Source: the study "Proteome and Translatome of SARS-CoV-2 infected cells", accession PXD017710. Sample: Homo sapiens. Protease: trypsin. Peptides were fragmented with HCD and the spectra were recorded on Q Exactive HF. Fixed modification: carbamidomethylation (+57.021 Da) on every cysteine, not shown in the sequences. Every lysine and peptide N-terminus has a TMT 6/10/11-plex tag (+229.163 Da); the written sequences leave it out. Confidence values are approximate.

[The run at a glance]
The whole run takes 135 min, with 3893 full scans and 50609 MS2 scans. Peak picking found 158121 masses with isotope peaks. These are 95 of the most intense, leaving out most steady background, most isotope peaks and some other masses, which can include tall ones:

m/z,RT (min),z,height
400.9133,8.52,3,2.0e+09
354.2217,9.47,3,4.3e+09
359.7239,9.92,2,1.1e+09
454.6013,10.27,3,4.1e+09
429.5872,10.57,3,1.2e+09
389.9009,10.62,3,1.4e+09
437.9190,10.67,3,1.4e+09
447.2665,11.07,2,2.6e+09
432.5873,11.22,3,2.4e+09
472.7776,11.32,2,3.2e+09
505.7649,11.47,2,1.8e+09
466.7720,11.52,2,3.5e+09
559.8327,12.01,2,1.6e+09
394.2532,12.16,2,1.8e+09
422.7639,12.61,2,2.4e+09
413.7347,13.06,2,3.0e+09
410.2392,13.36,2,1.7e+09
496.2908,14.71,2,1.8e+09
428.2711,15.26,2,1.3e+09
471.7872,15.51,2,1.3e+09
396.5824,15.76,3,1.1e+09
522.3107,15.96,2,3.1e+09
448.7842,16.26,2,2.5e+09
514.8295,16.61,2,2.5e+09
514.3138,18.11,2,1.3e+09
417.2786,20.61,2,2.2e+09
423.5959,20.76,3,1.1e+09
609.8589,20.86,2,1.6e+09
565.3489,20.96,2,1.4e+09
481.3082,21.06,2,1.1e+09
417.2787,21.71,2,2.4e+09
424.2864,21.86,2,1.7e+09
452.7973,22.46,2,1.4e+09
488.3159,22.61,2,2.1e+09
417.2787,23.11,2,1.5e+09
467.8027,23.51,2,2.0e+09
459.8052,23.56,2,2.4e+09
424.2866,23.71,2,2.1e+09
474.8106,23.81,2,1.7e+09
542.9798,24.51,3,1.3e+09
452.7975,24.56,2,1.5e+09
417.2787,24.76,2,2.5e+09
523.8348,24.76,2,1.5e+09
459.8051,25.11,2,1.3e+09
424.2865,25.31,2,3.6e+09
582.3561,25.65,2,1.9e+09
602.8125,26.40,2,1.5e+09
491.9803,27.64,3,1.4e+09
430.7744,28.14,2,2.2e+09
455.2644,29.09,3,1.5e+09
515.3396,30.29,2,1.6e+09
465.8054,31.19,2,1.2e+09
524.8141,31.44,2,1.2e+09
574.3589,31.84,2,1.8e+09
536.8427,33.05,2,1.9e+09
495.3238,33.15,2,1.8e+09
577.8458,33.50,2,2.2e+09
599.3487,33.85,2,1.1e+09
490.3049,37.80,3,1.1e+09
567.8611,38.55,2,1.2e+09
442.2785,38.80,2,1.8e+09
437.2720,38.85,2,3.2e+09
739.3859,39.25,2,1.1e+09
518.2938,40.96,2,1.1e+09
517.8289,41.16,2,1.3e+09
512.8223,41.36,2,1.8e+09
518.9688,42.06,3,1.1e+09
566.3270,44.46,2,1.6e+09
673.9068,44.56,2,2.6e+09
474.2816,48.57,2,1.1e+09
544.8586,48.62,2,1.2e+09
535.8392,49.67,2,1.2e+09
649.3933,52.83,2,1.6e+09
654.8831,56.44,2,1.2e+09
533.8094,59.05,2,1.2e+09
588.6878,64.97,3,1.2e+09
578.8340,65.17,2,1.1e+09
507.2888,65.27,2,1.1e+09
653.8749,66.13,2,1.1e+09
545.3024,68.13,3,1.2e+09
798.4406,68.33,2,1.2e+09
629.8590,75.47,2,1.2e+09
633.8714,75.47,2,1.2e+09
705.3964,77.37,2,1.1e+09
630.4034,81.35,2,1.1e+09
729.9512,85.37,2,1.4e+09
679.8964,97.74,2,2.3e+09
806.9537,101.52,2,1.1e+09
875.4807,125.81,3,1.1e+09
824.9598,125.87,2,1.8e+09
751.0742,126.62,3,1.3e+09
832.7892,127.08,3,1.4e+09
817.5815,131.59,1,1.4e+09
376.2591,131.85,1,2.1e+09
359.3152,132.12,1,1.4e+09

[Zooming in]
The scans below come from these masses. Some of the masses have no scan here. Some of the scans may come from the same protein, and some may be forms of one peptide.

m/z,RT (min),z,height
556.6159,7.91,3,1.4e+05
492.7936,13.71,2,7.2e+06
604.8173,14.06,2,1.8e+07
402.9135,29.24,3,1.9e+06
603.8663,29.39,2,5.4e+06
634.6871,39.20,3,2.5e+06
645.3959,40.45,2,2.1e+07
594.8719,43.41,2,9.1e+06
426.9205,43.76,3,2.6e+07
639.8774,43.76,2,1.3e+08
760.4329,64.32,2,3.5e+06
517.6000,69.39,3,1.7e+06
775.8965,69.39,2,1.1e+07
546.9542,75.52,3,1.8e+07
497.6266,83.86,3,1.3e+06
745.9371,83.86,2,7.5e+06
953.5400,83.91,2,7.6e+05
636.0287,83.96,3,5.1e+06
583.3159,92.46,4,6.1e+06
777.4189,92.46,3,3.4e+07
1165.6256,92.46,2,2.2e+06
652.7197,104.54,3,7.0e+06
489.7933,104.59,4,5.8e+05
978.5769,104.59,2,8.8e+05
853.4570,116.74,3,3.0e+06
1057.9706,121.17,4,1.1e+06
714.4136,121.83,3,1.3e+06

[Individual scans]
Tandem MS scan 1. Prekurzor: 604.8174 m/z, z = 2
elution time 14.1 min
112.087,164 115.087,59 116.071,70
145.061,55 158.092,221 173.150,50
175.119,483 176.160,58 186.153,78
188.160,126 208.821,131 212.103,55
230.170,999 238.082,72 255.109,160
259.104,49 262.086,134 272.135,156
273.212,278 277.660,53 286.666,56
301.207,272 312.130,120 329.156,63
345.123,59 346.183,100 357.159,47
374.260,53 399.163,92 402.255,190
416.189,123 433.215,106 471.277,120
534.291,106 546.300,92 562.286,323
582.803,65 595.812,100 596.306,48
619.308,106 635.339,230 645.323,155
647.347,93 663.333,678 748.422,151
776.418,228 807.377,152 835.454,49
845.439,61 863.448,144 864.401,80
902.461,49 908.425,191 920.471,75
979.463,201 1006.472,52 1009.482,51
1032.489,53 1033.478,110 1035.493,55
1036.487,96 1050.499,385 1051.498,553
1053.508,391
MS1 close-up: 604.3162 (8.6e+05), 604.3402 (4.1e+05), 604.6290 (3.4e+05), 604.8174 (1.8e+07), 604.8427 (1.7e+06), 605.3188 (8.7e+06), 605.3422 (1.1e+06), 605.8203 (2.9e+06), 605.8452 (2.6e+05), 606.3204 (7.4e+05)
Likeliest peptide: ATCTLSGNR [99%]
Fragment annotation:
- imm(R-NH3), 112.087
- int SG, 145.061
- y1-NH3, 158.092
- y1, 175.119
- intact tag, 230.170
- int SGN, 259.104
- int TC, 262.086
- y2-NH3, 272.135
- a1, 273.212
- b1, 301.207
- y3-NH3, 329.156
- y3, 346.183
- a2, 374.260
- b2, 402.255
- y4-NH3, 416.189
- y4, 433.215
- a3, 534.291
- y5, 546.300
- b3, 562.286
- parent-H2O^2, 595.812
- parent-NH3^2, 596.306
- a4, 635.339
- b4-H2O, 645.323
- y6, 647.347
- b4, 663.333
- a5, 748.422
- b5, 776.418
- y7, 807.377
- a6, 835.454
- b6-H2O, 845.439
- b6, 863.448
- b7-H2O, 902.461
- y8, 908.425
- b7, 920.471

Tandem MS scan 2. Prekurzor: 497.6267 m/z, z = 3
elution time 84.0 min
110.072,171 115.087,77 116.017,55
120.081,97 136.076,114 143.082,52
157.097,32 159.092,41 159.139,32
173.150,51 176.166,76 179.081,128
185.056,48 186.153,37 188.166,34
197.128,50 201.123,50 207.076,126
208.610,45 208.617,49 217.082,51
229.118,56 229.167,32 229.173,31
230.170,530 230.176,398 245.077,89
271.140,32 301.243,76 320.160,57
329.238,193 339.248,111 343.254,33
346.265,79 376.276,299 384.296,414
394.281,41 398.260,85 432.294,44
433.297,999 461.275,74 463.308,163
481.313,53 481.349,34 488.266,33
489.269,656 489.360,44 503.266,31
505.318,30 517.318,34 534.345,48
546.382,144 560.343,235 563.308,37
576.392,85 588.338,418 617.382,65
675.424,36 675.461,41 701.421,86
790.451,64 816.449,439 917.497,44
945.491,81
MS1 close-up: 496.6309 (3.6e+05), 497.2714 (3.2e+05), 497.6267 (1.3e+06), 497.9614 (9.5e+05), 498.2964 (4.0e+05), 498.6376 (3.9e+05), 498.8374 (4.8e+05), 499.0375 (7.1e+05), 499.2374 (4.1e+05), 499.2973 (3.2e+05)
Likeliest peptide: VCVIDEIGK [99%]
Fragment annotation:
- int ID-CO, 201.123
- int DE-CO, 217.082
- int ID, 229.118
- intact tag, 230.170
- int DE, 245.077
- a1, 301.243
- b1, 329.238
- y1, 376.276
- y2, 433.297
- a2, 461.275
- b2, 489.269
- y3, 546.382
- a3, 560.343
- b3, 588.338
- y4, 675.424
- b4, 701.421
- y5, 790.451
- b5, 816.449
- a6, 917.497
- b6, 945.491

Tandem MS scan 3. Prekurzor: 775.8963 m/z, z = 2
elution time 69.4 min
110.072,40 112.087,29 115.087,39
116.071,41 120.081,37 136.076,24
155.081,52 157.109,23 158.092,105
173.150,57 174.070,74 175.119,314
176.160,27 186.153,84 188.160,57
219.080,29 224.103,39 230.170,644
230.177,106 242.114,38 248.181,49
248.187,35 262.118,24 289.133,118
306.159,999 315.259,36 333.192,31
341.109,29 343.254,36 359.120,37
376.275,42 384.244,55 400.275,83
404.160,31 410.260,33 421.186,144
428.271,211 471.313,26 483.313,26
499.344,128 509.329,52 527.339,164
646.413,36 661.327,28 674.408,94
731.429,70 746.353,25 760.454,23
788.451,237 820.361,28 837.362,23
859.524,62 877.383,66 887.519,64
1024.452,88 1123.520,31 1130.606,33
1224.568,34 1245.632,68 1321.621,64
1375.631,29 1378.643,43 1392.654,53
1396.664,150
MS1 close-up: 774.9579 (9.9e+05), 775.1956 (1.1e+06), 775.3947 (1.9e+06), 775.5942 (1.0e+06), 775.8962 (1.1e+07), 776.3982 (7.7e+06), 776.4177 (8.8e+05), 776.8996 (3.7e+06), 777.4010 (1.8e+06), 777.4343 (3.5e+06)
Likeliest peptide: PTVFGGVQDDMR [99%]
Fragment annotation:
- imm(R-NH3), 112.087
- imm(F), 120.081
- y1-H2O, 157.109
- y1-NH3, 158.092
- y1, 175.119
- intact tag, 230.170
- int FGG, 262.118
- y2-NH3, 289.133
- y2, 306.159
- int QDD, 359.120
- a2, 400.275
- y3-NH3, 404.160
- b2-H2O, 410.260
- y3, 421.186
- b2, 428.271
- a3, 499.344
- b3-H2O, 509.329
- b3, 527.339
- a4, 646.413
- b4, 674.408
- b5, 731.429
- a6, 760.454
- b6, 788.451
- y7, 820.361
- a7, 859.524
- y8, 877.383
- b7, 887.519
- y9, 1024.452
- y10, 1123.520
- b9, 1130.606
- y11, 1224.568
- b10, 1245.632

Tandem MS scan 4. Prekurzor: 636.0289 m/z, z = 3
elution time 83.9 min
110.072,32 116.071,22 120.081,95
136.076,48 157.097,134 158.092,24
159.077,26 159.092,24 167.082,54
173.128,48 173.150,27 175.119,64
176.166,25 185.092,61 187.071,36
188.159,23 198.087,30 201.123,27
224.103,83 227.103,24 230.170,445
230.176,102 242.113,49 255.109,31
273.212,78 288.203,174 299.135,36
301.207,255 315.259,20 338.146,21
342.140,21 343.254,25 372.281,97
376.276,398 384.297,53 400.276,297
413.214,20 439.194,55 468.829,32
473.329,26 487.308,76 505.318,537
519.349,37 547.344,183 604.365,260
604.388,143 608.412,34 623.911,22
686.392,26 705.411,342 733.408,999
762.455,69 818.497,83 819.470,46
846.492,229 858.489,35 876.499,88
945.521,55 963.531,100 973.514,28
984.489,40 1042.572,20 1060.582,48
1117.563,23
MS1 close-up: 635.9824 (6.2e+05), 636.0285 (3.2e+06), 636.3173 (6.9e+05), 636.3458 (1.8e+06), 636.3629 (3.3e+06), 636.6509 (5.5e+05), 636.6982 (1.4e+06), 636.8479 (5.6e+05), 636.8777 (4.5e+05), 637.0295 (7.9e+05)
Likeliest peptide: AVFGELPSGGGTVEK [99%]
Fragment annotation:
- imm(F), 120.081
- int PS-CO, 157.097
- int GT, 159.077
- int PS-H2O, 167.082
- int TV-CO, 173.128
- int PS, 185.092
- int GE, 187.071
- int TV, 201.123
- int PSG-H2O, 224.103
- intact tag, 230.170
- int PSG, 242.113
- a1, 273.212
- int PSGG, 299.135
- b1, 301.207
- a2, 372.281
- y1, 376.276
- b2, 400.276
- y2-H2O, 487.308
- y2, 505.318
- a3, 519.349
- b3, 547.344
- b4, 604.365
- y3, 604.388
- a5, 705.411
- b5, 733.408
- y5, 762.455
- a6, 818.497
- y6, 819.470
- b6, 846.492
- y7-H2O, 858.489
- y7, 876.499
- y8-H2O, 945.521
- y8, 963.531
- y9-H2O, 1042.572
- y9, 1060.582

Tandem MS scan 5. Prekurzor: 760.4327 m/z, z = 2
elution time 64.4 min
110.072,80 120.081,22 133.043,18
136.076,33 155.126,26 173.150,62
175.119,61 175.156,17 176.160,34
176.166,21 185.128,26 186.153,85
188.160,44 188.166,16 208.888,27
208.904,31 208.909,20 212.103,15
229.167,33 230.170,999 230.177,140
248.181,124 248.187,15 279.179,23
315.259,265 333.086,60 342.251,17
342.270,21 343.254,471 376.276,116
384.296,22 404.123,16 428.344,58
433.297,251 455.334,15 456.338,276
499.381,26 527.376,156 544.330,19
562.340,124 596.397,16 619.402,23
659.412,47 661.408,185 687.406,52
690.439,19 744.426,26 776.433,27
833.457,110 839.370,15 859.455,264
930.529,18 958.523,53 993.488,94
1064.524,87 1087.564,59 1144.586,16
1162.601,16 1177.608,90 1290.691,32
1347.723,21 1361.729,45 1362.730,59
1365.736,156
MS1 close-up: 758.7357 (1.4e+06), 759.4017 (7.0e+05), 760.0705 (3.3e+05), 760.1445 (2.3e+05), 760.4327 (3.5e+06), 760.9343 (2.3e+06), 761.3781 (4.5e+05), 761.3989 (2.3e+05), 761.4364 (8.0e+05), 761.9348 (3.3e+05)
Likeliest peptide: LLACGDVEGK [99%]
Fragment annotation:
- imm(C(cam)), 133.043
- int LA, 185.128
- intact tag, 230.170
- a1, 315.259
- int CGD, 333.086
- b1, 343.254
- y1, 376.276
- int ACGD, 404.123
- a2, 428.344
- y2, 433.297
- b2, 456.338
- a3, 499.381
- b3, 527.376
- y3-H2O, 544.330
- y3, 562.340
- a4, 659.412
- y4, 661.408
- b4, 687.406
- b5, 744.426
- y5, 776.433
- y6, 833.457
- b6, 859.455
- a7, 930.529
- b7, 958.523
- y7, 993.488
- y8, 1064.524
- b8, 1087.564
- b9, 1144.586
- y9, 1177.608

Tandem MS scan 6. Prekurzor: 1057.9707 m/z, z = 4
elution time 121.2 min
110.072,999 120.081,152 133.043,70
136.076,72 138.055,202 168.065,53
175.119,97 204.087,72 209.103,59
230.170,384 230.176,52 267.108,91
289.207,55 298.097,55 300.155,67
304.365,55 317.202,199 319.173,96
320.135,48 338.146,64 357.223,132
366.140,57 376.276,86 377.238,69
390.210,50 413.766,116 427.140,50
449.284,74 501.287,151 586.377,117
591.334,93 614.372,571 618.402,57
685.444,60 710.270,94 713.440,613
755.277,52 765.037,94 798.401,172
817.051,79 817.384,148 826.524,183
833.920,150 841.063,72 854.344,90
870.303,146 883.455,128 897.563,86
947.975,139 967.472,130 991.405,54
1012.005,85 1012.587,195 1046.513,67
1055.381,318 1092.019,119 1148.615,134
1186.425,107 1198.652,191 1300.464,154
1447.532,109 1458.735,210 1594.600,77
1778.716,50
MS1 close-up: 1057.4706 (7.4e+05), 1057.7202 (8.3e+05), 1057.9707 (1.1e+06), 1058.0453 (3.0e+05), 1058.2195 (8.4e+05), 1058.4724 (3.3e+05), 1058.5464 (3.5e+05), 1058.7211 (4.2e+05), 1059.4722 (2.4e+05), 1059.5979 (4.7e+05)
Likeliest peptide: SPSIVLADADMEHAVEQCHEALFFNMGQCCCAGSR via the M+2 peak [99%]
Fragment annotation:
- imm(H), 110.072
- imm(F), 120.081
- imm(C(cam)), 133.043
- y1, 175.119
- int HA, 209.103
- intact tag, 230.170
- y5-NH3^2, 267.108
- a1, 289.207
- int CH, 298.097
- int LAD, 300.155
- b1, 317.202
- y3, 319.173
- int EHA-H2O, 320.135
- int EHA, 338.146
- y4, 390.210
- y7-NH3^2, 427.140
- b3, 501.287
- a4, 586.377
- b4, 614.372
- a5, 685.444
- y6, 710.270
- b5, 713.440
- b13^2, 798.401
- b20^3, 817.051
- b20^3 isotope, 817.384
- b6, 826.524
- b14^2, 833.920
- y14^2, 854.344
- y7, 870.303
- b15^2, 883.455
- b7, 897.563
- b16^2, 947.975
- b17^2, 1012.005
- b8, 1012.587
- y9, 1055.381
- b18^2, 1092.019
- y10, 1186.425
- b10, 1198.652
- y11, 1300.464
- y12, 1447.532
- b12, 1458.735
- y13, 1594.600
- y15, 1778.716

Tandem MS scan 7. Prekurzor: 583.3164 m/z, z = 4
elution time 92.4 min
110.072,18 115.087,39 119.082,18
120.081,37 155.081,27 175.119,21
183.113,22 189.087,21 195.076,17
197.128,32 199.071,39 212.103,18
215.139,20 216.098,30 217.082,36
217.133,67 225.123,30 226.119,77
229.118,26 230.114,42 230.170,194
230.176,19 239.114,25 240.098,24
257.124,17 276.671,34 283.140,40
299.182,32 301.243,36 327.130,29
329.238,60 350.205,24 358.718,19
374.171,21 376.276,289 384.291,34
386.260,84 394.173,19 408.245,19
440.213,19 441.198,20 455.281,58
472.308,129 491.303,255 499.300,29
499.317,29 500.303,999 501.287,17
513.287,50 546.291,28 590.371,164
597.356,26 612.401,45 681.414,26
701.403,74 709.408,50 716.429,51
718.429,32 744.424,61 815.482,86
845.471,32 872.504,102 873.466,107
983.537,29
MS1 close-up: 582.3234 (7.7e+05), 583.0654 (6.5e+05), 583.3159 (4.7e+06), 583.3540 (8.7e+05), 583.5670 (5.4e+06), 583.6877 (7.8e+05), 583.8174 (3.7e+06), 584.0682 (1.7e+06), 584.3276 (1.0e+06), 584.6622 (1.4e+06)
Likeliest peptide: VGNPFELDTQQGPQVDK [99%]
Fragment annotation:
- imm(F), 120.081
- int GP, 155.081
- int DT-CO, 189.087
- int DT-H2O, 199.071
- int NP, 212.103
- int DT, 217.082
- int PQ, 226.119
- int LD, 229.118
- int TQ, 230.114
- intact tag, 230.170
- int QQ, 257.124
- int QGP, 283.140
- a1, 301.243
- b1, 329.238
- int PFE, 374.171
- y1, 376.276
- b2, 386.260
- y5^2, 408.245
- int PQVD, 440.213
- a3, 472.308
- y2, 491.303
- b3, 500.303
- y3, 590.371
- b4, 597.356
- y4-NH3, 701.403
- a5, 716.429
- y4, 718.429
- b5, 744.424
- y5, 815.482
- a6, 845.471
- y6, 872.504
- b6, 873.466
- y7-NH3, 983.537

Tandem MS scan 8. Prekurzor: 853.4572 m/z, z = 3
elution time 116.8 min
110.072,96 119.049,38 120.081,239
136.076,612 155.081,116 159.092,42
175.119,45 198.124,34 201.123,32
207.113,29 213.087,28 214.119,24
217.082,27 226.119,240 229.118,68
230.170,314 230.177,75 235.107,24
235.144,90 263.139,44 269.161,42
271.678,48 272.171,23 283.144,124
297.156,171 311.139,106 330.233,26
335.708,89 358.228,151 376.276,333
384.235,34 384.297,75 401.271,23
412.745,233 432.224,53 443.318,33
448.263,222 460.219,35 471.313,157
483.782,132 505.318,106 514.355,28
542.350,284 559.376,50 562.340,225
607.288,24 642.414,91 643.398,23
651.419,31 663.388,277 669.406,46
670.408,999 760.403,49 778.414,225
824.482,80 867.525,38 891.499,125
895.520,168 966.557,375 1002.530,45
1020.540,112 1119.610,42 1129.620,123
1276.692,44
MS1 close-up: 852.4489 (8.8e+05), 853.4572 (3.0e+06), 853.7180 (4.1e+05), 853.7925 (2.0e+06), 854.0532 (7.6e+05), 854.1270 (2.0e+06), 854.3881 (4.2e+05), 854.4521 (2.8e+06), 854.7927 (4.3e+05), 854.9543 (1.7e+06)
Likeliest peptide: QIAQPGAAYFYVELDTGEK [99%]
Fragment annotation:
- imm(F), 120.081
- imm(Y), 136.076
- int PG, 155.081
- int QP-CO, 198.124
- int VE-CO, 201.123
- int AY-CO, 207.113
- int DT, 217.082
- int QP, 226.119
- int VE, 229.118
- intact tag, 230.170
- int AY, 235.107
- int YV-CO, 235.144
- int YV, 263.139
- int YF-CO, 283.144
- int AQP, 297.156
- int YF, 311.139
- a1, 330.233
- b1, 358.228
- y1, 376.276
- a2, 443.318
- int PGAAY, 460.219
- b2, 471.313
- y2, 505.318
- a3, 514.355
- b3, 542.350
- y3, 562.340
- int PGAAYF, 607.288
- a4, 642.414
- y4, 663.388
- b4, 670.408
- y5-H2O, 760.403
- y5, 778.414
- b6, 824.482
- a7, 867.525
- y6, 891.499
- b7, 895.520
- b8, 966.557
- y7-H2O, 1002.530
- y7, 1020.540
- y8, 1119.610
- b9, 1129.620
- b10, 1276.692

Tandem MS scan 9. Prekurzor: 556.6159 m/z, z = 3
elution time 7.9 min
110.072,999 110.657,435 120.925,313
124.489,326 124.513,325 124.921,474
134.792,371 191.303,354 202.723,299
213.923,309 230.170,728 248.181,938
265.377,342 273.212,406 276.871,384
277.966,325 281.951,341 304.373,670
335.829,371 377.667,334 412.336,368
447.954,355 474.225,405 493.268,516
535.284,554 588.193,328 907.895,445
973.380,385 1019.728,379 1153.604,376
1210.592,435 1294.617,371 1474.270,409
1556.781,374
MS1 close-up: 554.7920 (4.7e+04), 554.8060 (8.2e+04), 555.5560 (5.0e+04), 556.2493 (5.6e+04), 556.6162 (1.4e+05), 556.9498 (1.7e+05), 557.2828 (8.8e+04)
Likeliest peptide: no confident match

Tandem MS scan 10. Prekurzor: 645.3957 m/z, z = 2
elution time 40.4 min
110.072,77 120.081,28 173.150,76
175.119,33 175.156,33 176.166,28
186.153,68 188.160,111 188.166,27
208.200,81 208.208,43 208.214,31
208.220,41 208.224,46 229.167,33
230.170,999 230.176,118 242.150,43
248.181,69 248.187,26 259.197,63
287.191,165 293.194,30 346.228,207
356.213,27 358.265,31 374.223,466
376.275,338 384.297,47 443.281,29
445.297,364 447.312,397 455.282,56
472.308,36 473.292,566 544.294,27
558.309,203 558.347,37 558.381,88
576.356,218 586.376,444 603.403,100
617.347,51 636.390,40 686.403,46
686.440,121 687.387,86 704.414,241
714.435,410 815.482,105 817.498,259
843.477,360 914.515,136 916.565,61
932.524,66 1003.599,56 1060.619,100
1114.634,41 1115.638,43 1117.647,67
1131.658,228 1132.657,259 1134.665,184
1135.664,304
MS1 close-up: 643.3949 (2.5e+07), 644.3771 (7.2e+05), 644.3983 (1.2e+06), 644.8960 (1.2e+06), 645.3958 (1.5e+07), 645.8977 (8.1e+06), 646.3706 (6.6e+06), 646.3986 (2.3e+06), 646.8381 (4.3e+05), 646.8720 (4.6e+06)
Likeliest peptide: GSVLQEAK [99%]
Fragment annotation:
- intact tag, 230.170
- int LQ, 242.150
- a1, 259.197
- b1, 287.191
- a2, 346.228
- b2-H2O, 356.213
- y1-H2O, 358.265
- b2, 374.223
- y1, 376.275
- a3, 445.297
- y2, 447.312
- b3-H2O, 455.282
- b3, 473.292
- y3-H2O, 558.347
- a4, 558.381
- y3, 576.356
- b4, 586.376
- parent-H2O^2, 636.390
- y4-H2O, 686.403
- a5, 686.440
- y4-NH3, 687.387
- y4, 704.414
- b5, 714.435
- a6, 815.482
- y5, 817.498
- b6, 843.477
- b7, 914.515
- y6, 916.565
- y7, 1003.599

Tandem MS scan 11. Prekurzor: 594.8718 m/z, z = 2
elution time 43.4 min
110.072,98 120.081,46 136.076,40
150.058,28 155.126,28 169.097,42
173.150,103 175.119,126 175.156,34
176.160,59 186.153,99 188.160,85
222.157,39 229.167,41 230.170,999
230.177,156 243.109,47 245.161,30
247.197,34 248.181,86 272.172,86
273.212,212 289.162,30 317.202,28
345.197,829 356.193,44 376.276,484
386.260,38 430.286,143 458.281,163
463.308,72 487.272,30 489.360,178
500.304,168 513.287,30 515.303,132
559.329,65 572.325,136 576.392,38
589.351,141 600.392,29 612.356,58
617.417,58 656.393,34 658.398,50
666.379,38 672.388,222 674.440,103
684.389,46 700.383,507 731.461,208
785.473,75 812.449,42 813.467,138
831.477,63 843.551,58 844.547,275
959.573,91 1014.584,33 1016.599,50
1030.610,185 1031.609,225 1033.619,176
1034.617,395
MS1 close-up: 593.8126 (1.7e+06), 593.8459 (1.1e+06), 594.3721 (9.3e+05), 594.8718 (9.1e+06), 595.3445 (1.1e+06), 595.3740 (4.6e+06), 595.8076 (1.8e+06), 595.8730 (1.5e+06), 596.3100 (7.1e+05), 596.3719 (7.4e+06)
Likeliest peptide: DLGGQIK [99%]
Fragment annotation:
- intact tag, 230.170
- int GGQ, 243.109
- a1, 317.202
- b1, 345.197
- int LGGQ, 356.193
- y1, 376.276
- a2, 430.286
- b2, 458.281
- y2, 489.360
- b3, 515.303
- b4, 572.325
- y3-NH3, 600.392
- y3, 617.417
- a5, 672.388
- y4, 674.440
- b5, 700.383
- y5, 731.461
- a6, 785.473
- b6, 813.467
- y6, 844.547

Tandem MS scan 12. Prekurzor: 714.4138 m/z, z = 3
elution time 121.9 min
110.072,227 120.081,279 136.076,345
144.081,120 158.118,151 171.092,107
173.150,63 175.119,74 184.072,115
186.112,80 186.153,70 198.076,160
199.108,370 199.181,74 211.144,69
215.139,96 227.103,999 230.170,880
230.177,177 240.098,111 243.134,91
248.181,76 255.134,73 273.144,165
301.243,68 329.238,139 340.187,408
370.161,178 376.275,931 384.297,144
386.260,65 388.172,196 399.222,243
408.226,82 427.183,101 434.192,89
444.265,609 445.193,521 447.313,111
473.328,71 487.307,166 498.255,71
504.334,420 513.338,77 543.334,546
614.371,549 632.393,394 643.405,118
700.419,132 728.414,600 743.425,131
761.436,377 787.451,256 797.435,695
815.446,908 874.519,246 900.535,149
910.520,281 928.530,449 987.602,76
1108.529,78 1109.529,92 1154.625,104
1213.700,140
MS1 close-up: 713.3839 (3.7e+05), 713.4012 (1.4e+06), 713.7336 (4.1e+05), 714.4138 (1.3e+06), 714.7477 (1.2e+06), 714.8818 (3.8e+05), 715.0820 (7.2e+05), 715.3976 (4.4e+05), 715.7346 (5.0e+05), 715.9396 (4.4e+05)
Likeliest peptide: VDVANSLPELLEQQK [99%]
Fragment annotation:
- int PE-CO, 199.108
- int LP, 211.144
- int EL-CO, 215.139
- int PE, 227.103
- intact tag, 230.170
- int EL, 243.134
- a1, 301.243
- b1, 329.238
- int LPE, 340.187
- y1, 376.275
- b2, 444.265
- y2-NH3, 487.307
- y2, 504.334
- b3, 543.334
- b4, 614.371
- y3, 632.393
- a5, 700.419
- b5, 728.414
- y4-H2O, 743.425
- y4, 761.436
- a6, 787.451
- b6-H2O, 797.435
- b6, 815.446
- y5, 874.519
- a7, 900.535
- b7-H2O, 910.520
- b7, 928.530
- y6, 987.602
- b9, 1154.625
- y8, 1213.700

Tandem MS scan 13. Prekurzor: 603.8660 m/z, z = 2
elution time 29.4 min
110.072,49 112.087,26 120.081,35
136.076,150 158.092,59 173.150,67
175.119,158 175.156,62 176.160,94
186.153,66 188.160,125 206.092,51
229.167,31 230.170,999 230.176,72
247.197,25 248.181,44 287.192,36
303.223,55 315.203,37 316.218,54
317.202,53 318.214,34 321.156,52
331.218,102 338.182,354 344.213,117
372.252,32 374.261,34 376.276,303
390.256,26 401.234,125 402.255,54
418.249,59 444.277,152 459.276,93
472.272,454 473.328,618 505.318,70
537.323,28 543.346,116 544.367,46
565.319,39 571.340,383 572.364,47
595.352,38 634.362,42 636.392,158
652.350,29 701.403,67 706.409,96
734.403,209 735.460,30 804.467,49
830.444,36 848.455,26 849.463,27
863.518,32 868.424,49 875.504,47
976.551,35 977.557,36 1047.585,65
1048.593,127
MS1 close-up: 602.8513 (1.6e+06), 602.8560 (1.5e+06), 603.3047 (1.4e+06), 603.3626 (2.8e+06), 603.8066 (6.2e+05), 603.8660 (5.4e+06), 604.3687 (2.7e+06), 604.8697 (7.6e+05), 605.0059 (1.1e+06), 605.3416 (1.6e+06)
Likeliest peptide: NGAVYPK [99%]
Fragment annotation:
- imm(Y), 136.076
- intact tag, 230.170
- a1, 316.218
- b1, 344.213
- y1, 376.276
- b2, 401.234
- a3, 444.277
- b3, 472.272
- y2, 473.328
- a4, 543.346
- b4, 571.340
- parent-NH3^2, 595.352
- y3, 636.392
- a5, 706.409
- b5, 734.403
- y4, 735.460
- y6, 863.518

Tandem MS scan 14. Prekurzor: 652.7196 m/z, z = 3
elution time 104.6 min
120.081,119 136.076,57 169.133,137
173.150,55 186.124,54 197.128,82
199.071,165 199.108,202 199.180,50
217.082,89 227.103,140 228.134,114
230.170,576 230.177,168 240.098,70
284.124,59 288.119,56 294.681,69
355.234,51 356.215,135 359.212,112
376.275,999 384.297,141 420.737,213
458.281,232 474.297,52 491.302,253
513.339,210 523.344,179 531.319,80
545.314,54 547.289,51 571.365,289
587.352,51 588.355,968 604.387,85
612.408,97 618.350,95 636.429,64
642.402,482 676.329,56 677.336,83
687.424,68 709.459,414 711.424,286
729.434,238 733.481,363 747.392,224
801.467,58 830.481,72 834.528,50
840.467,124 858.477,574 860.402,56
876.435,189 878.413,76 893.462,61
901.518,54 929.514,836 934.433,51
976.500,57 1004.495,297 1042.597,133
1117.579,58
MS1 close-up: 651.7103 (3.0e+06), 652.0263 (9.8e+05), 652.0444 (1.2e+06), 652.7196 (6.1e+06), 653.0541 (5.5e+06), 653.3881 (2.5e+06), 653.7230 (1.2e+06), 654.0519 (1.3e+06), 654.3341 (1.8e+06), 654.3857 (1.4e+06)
Likeliest peptide: EVLASEAILNVPDK [99%]
Fragment annotation:
- int VP-CO, 169.133
- int VP, 197.128
- int SE-H2O, 199.071
- int SE, 217.082
- int LN, 228.134
- intact tag, 230.170
- int ASE, 288.119
- y3^2, 294.681
- b1, 359.212
- y1, 376.275
- b2, 458.281
- y2, 491.302
- b3, 571.365
- y3, 588.355
- b4, 642.402
- y4, 687.424
- b5-H2O, 711.424
- b5, 729.434
- y5, 801.467
- a6, 830.481
- b6-H2O, 840.467
- b6, 858.477
- a7, 901.518
- b7, 929.514
- b8, 1042.597

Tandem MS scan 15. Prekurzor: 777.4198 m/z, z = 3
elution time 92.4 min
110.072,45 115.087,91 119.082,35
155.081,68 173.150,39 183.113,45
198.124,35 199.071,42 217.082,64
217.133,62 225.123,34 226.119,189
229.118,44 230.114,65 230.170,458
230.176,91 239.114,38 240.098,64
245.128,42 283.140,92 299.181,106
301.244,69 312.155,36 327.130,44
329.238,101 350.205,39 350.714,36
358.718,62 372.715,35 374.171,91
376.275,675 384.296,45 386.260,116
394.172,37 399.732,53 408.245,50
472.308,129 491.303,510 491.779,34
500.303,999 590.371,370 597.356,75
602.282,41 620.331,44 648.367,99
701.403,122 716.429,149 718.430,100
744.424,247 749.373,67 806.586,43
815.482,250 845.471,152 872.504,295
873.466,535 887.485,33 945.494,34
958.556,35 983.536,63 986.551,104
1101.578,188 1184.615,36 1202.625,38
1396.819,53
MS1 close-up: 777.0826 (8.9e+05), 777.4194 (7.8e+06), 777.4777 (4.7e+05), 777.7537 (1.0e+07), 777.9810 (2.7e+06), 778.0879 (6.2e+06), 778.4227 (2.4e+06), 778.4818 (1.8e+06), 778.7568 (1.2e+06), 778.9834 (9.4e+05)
The same neutral mass as scan 7, at another charge and at about the same time. Shared peaks include scan 7's b6, y1, y2, y3, y4, y5, y5^2 and y6.
Likeliest peptide: VGNPFELDTQQGPQVDK [99%]
Fragment annotation:
- int GP, 155.081
- int PQ-CO, 198.124
- int DT-H2O, 199.071
- int DT, 217.082
- int PF-CO, 217.133
- int PQ, 226.119
- int LD, 229.118
- int TQ, 230.114
- intact tag, 230.170
- int PF, 245.128
- int QGP, 283.140
- a1, 301.244
- b1, 329.238
- y4-H2O^2, 350.714
- int PFE, 374.171
- y1, 376.275
- b2, 386.260
- y5-NH3^2, 399.732
- y5^2, 408.245
- a3, 472.308
- y2, 491.303
- y7-H2O^2, 491.779
- b3, 500.303
- y3, 590.371
- b4, 597.356
- int PFELD, 602.282
- y4-NH3, 701.403
- a5, 716.429
- y4, 718.430
- b5, 744.424
- y5, 815.482
- a6, 845.471
- y6, 872.504
- b6, 873.466
- a7, 958.556
- y7-NH3, 983.536
- b7, 986.551
- b8, 1101.578
- b9-H2O, 1184.615
- b9, 1202.625

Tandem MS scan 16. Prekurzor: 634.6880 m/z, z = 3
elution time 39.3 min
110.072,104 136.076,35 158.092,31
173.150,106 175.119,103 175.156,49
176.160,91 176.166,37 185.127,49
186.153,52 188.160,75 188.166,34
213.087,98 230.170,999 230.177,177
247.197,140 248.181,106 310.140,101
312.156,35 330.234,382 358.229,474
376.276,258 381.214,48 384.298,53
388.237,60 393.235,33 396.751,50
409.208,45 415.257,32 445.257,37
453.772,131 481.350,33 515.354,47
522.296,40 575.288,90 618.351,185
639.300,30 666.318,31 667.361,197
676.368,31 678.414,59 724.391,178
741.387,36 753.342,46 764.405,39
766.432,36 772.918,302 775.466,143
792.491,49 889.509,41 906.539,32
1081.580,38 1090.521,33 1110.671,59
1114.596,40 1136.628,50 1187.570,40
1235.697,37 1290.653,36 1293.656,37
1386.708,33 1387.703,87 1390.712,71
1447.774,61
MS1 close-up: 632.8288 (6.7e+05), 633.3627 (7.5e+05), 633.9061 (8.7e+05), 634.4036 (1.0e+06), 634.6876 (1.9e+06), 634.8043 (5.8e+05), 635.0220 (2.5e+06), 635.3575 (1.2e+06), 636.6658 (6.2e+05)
Likeliest peptide: QPPDVTENPYRK [99%]
Fragment annotation:
- imm(Y), 136.076
- int PD, 213.087
- intact tag, 230.170
- int PPD, 310.140
- int PDV, 312.156
- a1, 330.234
- b1, 358.229
- y1, 376.276
- y4-NH3^2, 388.237
- y4^2, 396.751
- int PPDV, 409.208
- y5-NH3^2, 445.257
- y5^2, 453.772
- y2-NH3, 515.354
- y8^2, 618.351
- int PPDVTE, 639.300
- b4, 667.361
- y3-NH3, 678.414
- y10^2, 724.391
- y11-NH3^2, 764.405
- b5, 766.432
- y11^2, 772.918
- y4-NH3, 775.466
- y4, 792.491
- y5-NH3, 889.509
- y5, 906.539
- y7, 1136.628
- y8, 1235.697
- y10, 1447.774

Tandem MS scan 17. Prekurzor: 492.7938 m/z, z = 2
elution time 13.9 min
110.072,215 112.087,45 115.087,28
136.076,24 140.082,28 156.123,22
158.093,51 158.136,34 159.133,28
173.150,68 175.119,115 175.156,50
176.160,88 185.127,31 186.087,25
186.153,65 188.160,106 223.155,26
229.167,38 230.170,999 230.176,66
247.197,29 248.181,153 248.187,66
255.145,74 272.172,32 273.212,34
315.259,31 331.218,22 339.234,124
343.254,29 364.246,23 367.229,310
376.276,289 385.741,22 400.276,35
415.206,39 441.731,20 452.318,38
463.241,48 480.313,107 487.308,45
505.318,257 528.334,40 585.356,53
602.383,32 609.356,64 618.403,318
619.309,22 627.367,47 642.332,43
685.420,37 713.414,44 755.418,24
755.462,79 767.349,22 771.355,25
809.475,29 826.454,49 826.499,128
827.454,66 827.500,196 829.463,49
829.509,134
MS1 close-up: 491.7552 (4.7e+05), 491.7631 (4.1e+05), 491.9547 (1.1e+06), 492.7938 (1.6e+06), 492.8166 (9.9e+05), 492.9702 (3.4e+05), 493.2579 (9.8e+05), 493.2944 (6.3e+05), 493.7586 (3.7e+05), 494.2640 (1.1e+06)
Likeliest peptide: GLQGAGPR [80%]; else LGQGAGPR [10%]
Two adjacent residues could be the other way round.
Fragment annotation (best match):
- imm(R-NH3), 112.087
- y1-NH3, 158.093
- y1, 175.119
- intact tag, 230.170
- y2-NH3, 255.145
- y2, 272.172
- b2, 400.276
- b3, 528.334
- b4, 585.356
- a6, 685.420
- b6, 713.414

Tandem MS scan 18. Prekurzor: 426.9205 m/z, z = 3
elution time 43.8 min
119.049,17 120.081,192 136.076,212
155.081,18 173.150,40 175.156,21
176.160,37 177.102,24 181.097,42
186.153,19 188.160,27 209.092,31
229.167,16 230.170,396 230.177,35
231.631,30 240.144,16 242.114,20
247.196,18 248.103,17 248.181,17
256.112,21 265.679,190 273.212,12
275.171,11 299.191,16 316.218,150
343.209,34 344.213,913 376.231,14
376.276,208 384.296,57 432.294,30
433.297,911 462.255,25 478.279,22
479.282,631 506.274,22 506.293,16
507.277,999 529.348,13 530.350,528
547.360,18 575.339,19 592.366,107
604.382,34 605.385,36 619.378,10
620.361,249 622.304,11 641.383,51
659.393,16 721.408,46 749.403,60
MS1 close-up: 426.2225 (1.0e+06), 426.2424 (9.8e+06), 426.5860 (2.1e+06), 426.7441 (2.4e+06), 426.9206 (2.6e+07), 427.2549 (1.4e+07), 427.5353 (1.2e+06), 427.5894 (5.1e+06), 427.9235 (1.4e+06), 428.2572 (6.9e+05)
Likeliest peptide: NYLEPGK [99%]
Fragment annotation:
- imm(Y), 136.076
- int PG, 155.081
- intact tag, 230.170
- y3^2, 265.679
- a1, 316.218
- b1, 344.213
- y1, 376.276
- y2, 433.297
- a2, 479.282
- b2, 507.277
- y3, 530.350
- a3, 592.366
- b3, 620.361
- y4-H2O, 641.383
- y4, 659.393
- a4, 721.408
- b4, 749.403

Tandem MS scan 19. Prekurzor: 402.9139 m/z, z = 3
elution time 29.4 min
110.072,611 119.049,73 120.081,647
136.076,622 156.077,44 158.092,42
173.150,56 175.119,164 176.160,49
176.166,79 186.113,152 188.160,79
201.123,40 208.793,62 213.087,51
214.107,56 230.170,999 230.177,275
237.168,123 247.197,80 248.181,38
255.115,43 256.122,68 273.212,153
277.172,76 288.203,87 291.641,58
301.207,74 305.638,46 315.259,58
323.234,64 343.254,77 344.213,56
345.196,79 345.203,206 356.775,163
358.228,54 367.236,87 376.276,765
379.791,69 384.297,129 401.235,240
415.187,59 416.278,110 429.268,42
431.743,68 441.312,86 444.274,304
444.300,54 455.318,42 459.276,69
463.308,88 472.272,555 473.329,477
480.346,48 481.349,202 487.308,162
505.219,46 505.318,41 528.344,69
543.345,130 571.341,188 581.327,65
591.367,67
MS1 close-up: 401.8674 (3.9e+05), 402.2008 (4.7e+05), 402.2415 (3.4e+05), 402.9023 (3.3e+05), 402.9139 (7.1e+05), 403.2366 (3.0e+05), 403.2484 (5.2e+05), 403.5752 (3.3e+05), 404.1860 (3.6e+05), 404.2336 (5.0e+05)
Same neutral mass as scan 13, in a different charge state and at about the same time. Shared peaks include scan 13's b1, b2, b3, b4, y1 and y2.
Likeliest peptide: NGAVYPK [98%]
Fragment annotation:
- imm(Y), 136.076
- intact tag, 230.170
- y2^2, 237.168
- b1, 344.213
- y1, 376.276
- b2, 401.235
- a3, 444.274
- y2-H2O, 455.318
- b3, 472.272
- y2, 473.329
- a4, 543.345
- b4, 571.341

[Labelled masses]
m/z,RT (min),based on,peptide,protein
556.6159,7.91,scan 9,unknown,-
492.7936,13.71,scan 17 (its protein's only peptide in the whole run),GLQGAGPR (uncertain),"NPTXR, if the peptide is right (rests on one peptide)"
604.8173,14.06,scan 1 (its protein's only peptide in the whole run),ATCTLSGNR,MAVS (rests on one peptide)
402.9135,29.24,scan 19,NGAVYPK,GALM
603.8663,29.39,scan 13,NGAVYPK,GALM
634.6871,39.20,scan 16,QPPDVTENPYRK,CWF19L1
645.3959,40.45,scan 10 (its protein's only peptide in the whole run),GSVLQEAK,SCARB1 (or a close relative) (rests on one peptide)
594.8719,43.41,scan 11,DLGGQIK,ORC3
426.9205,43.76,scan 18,NYLEPGK,ATP2A2
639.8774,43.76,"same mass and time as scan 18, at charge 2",NYLEPGK,ATP2A2
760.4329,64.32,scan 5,LLACGDVEGK,CWF19L1
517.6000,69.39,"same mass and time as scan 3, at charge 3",PTVFGGVQDDMR,ALDH1B1
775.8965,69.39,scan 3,PTVFGGVQDDMR,ALDH1B1
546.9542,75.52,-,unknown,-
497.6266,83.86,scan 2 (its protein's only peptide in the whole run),VCVIDEIGK,NTPCR (rests on one peptide)
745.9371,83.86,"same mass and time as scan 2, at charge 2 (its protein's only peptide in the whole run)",VCVIDEIGK,NTPCR (rests on one peptide)
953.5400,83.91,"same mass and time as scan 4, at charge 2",AVFGELPSGGGTVEK,GALM
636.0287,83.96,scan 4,AVFGELPSGGGTVEK,GALM
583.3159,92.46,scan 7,VGNPFELDTQQGPQVDK,ALDH1B1
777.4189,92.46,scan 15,VGNPFELDTQQGPQVDK,ALDH1B1
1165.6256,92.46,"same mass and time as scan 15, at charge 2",VGNPFELDTQQGPQVDK,ALDH1B1
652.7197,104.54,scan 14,EVLASEAILNVPDK,CWF19L1
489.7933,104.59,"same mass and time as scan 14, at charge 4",EVLASEAILNVPDK,CWF19L1
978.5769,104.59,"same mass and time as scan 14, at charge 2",EVLASEAILNVPDK,CWF19L1
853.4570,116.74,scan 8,QIAQPGAAYFYVELDTGEK,CWF19L1
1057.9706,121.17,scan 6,SPSIVLADADMEHAVEQCHEALFFNMGQCCCAGSR via the M+2 peak,ALDH1B1
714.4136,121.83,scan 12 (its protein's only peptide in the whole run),VDVANSLPELLEQQK,SYNE2 (rests on one peptide)

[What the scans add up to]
- Scans 3, 6, 7 and 15: 3 peptides of Aldehyde dehydrogenase X, mitochondrial (ALDH1B1, P30837). These scans cover residues 290-324, 348-364 and 400-411 of its 517 residues.
- Scans 4, 13 and 19: 2 peptides of Galactose mutarotase (GALM, Q96C23). These scans cover residues 7-21 and 294-300 of its 342 residues.
- Scans 5, 8, 14 and 16: 4 peptides of CWF19-like protein 1 (CWF19L1, Q69YN2). These scans cover residues 8-17, 257-268, 458-476 and 492-505 of its 538 residues.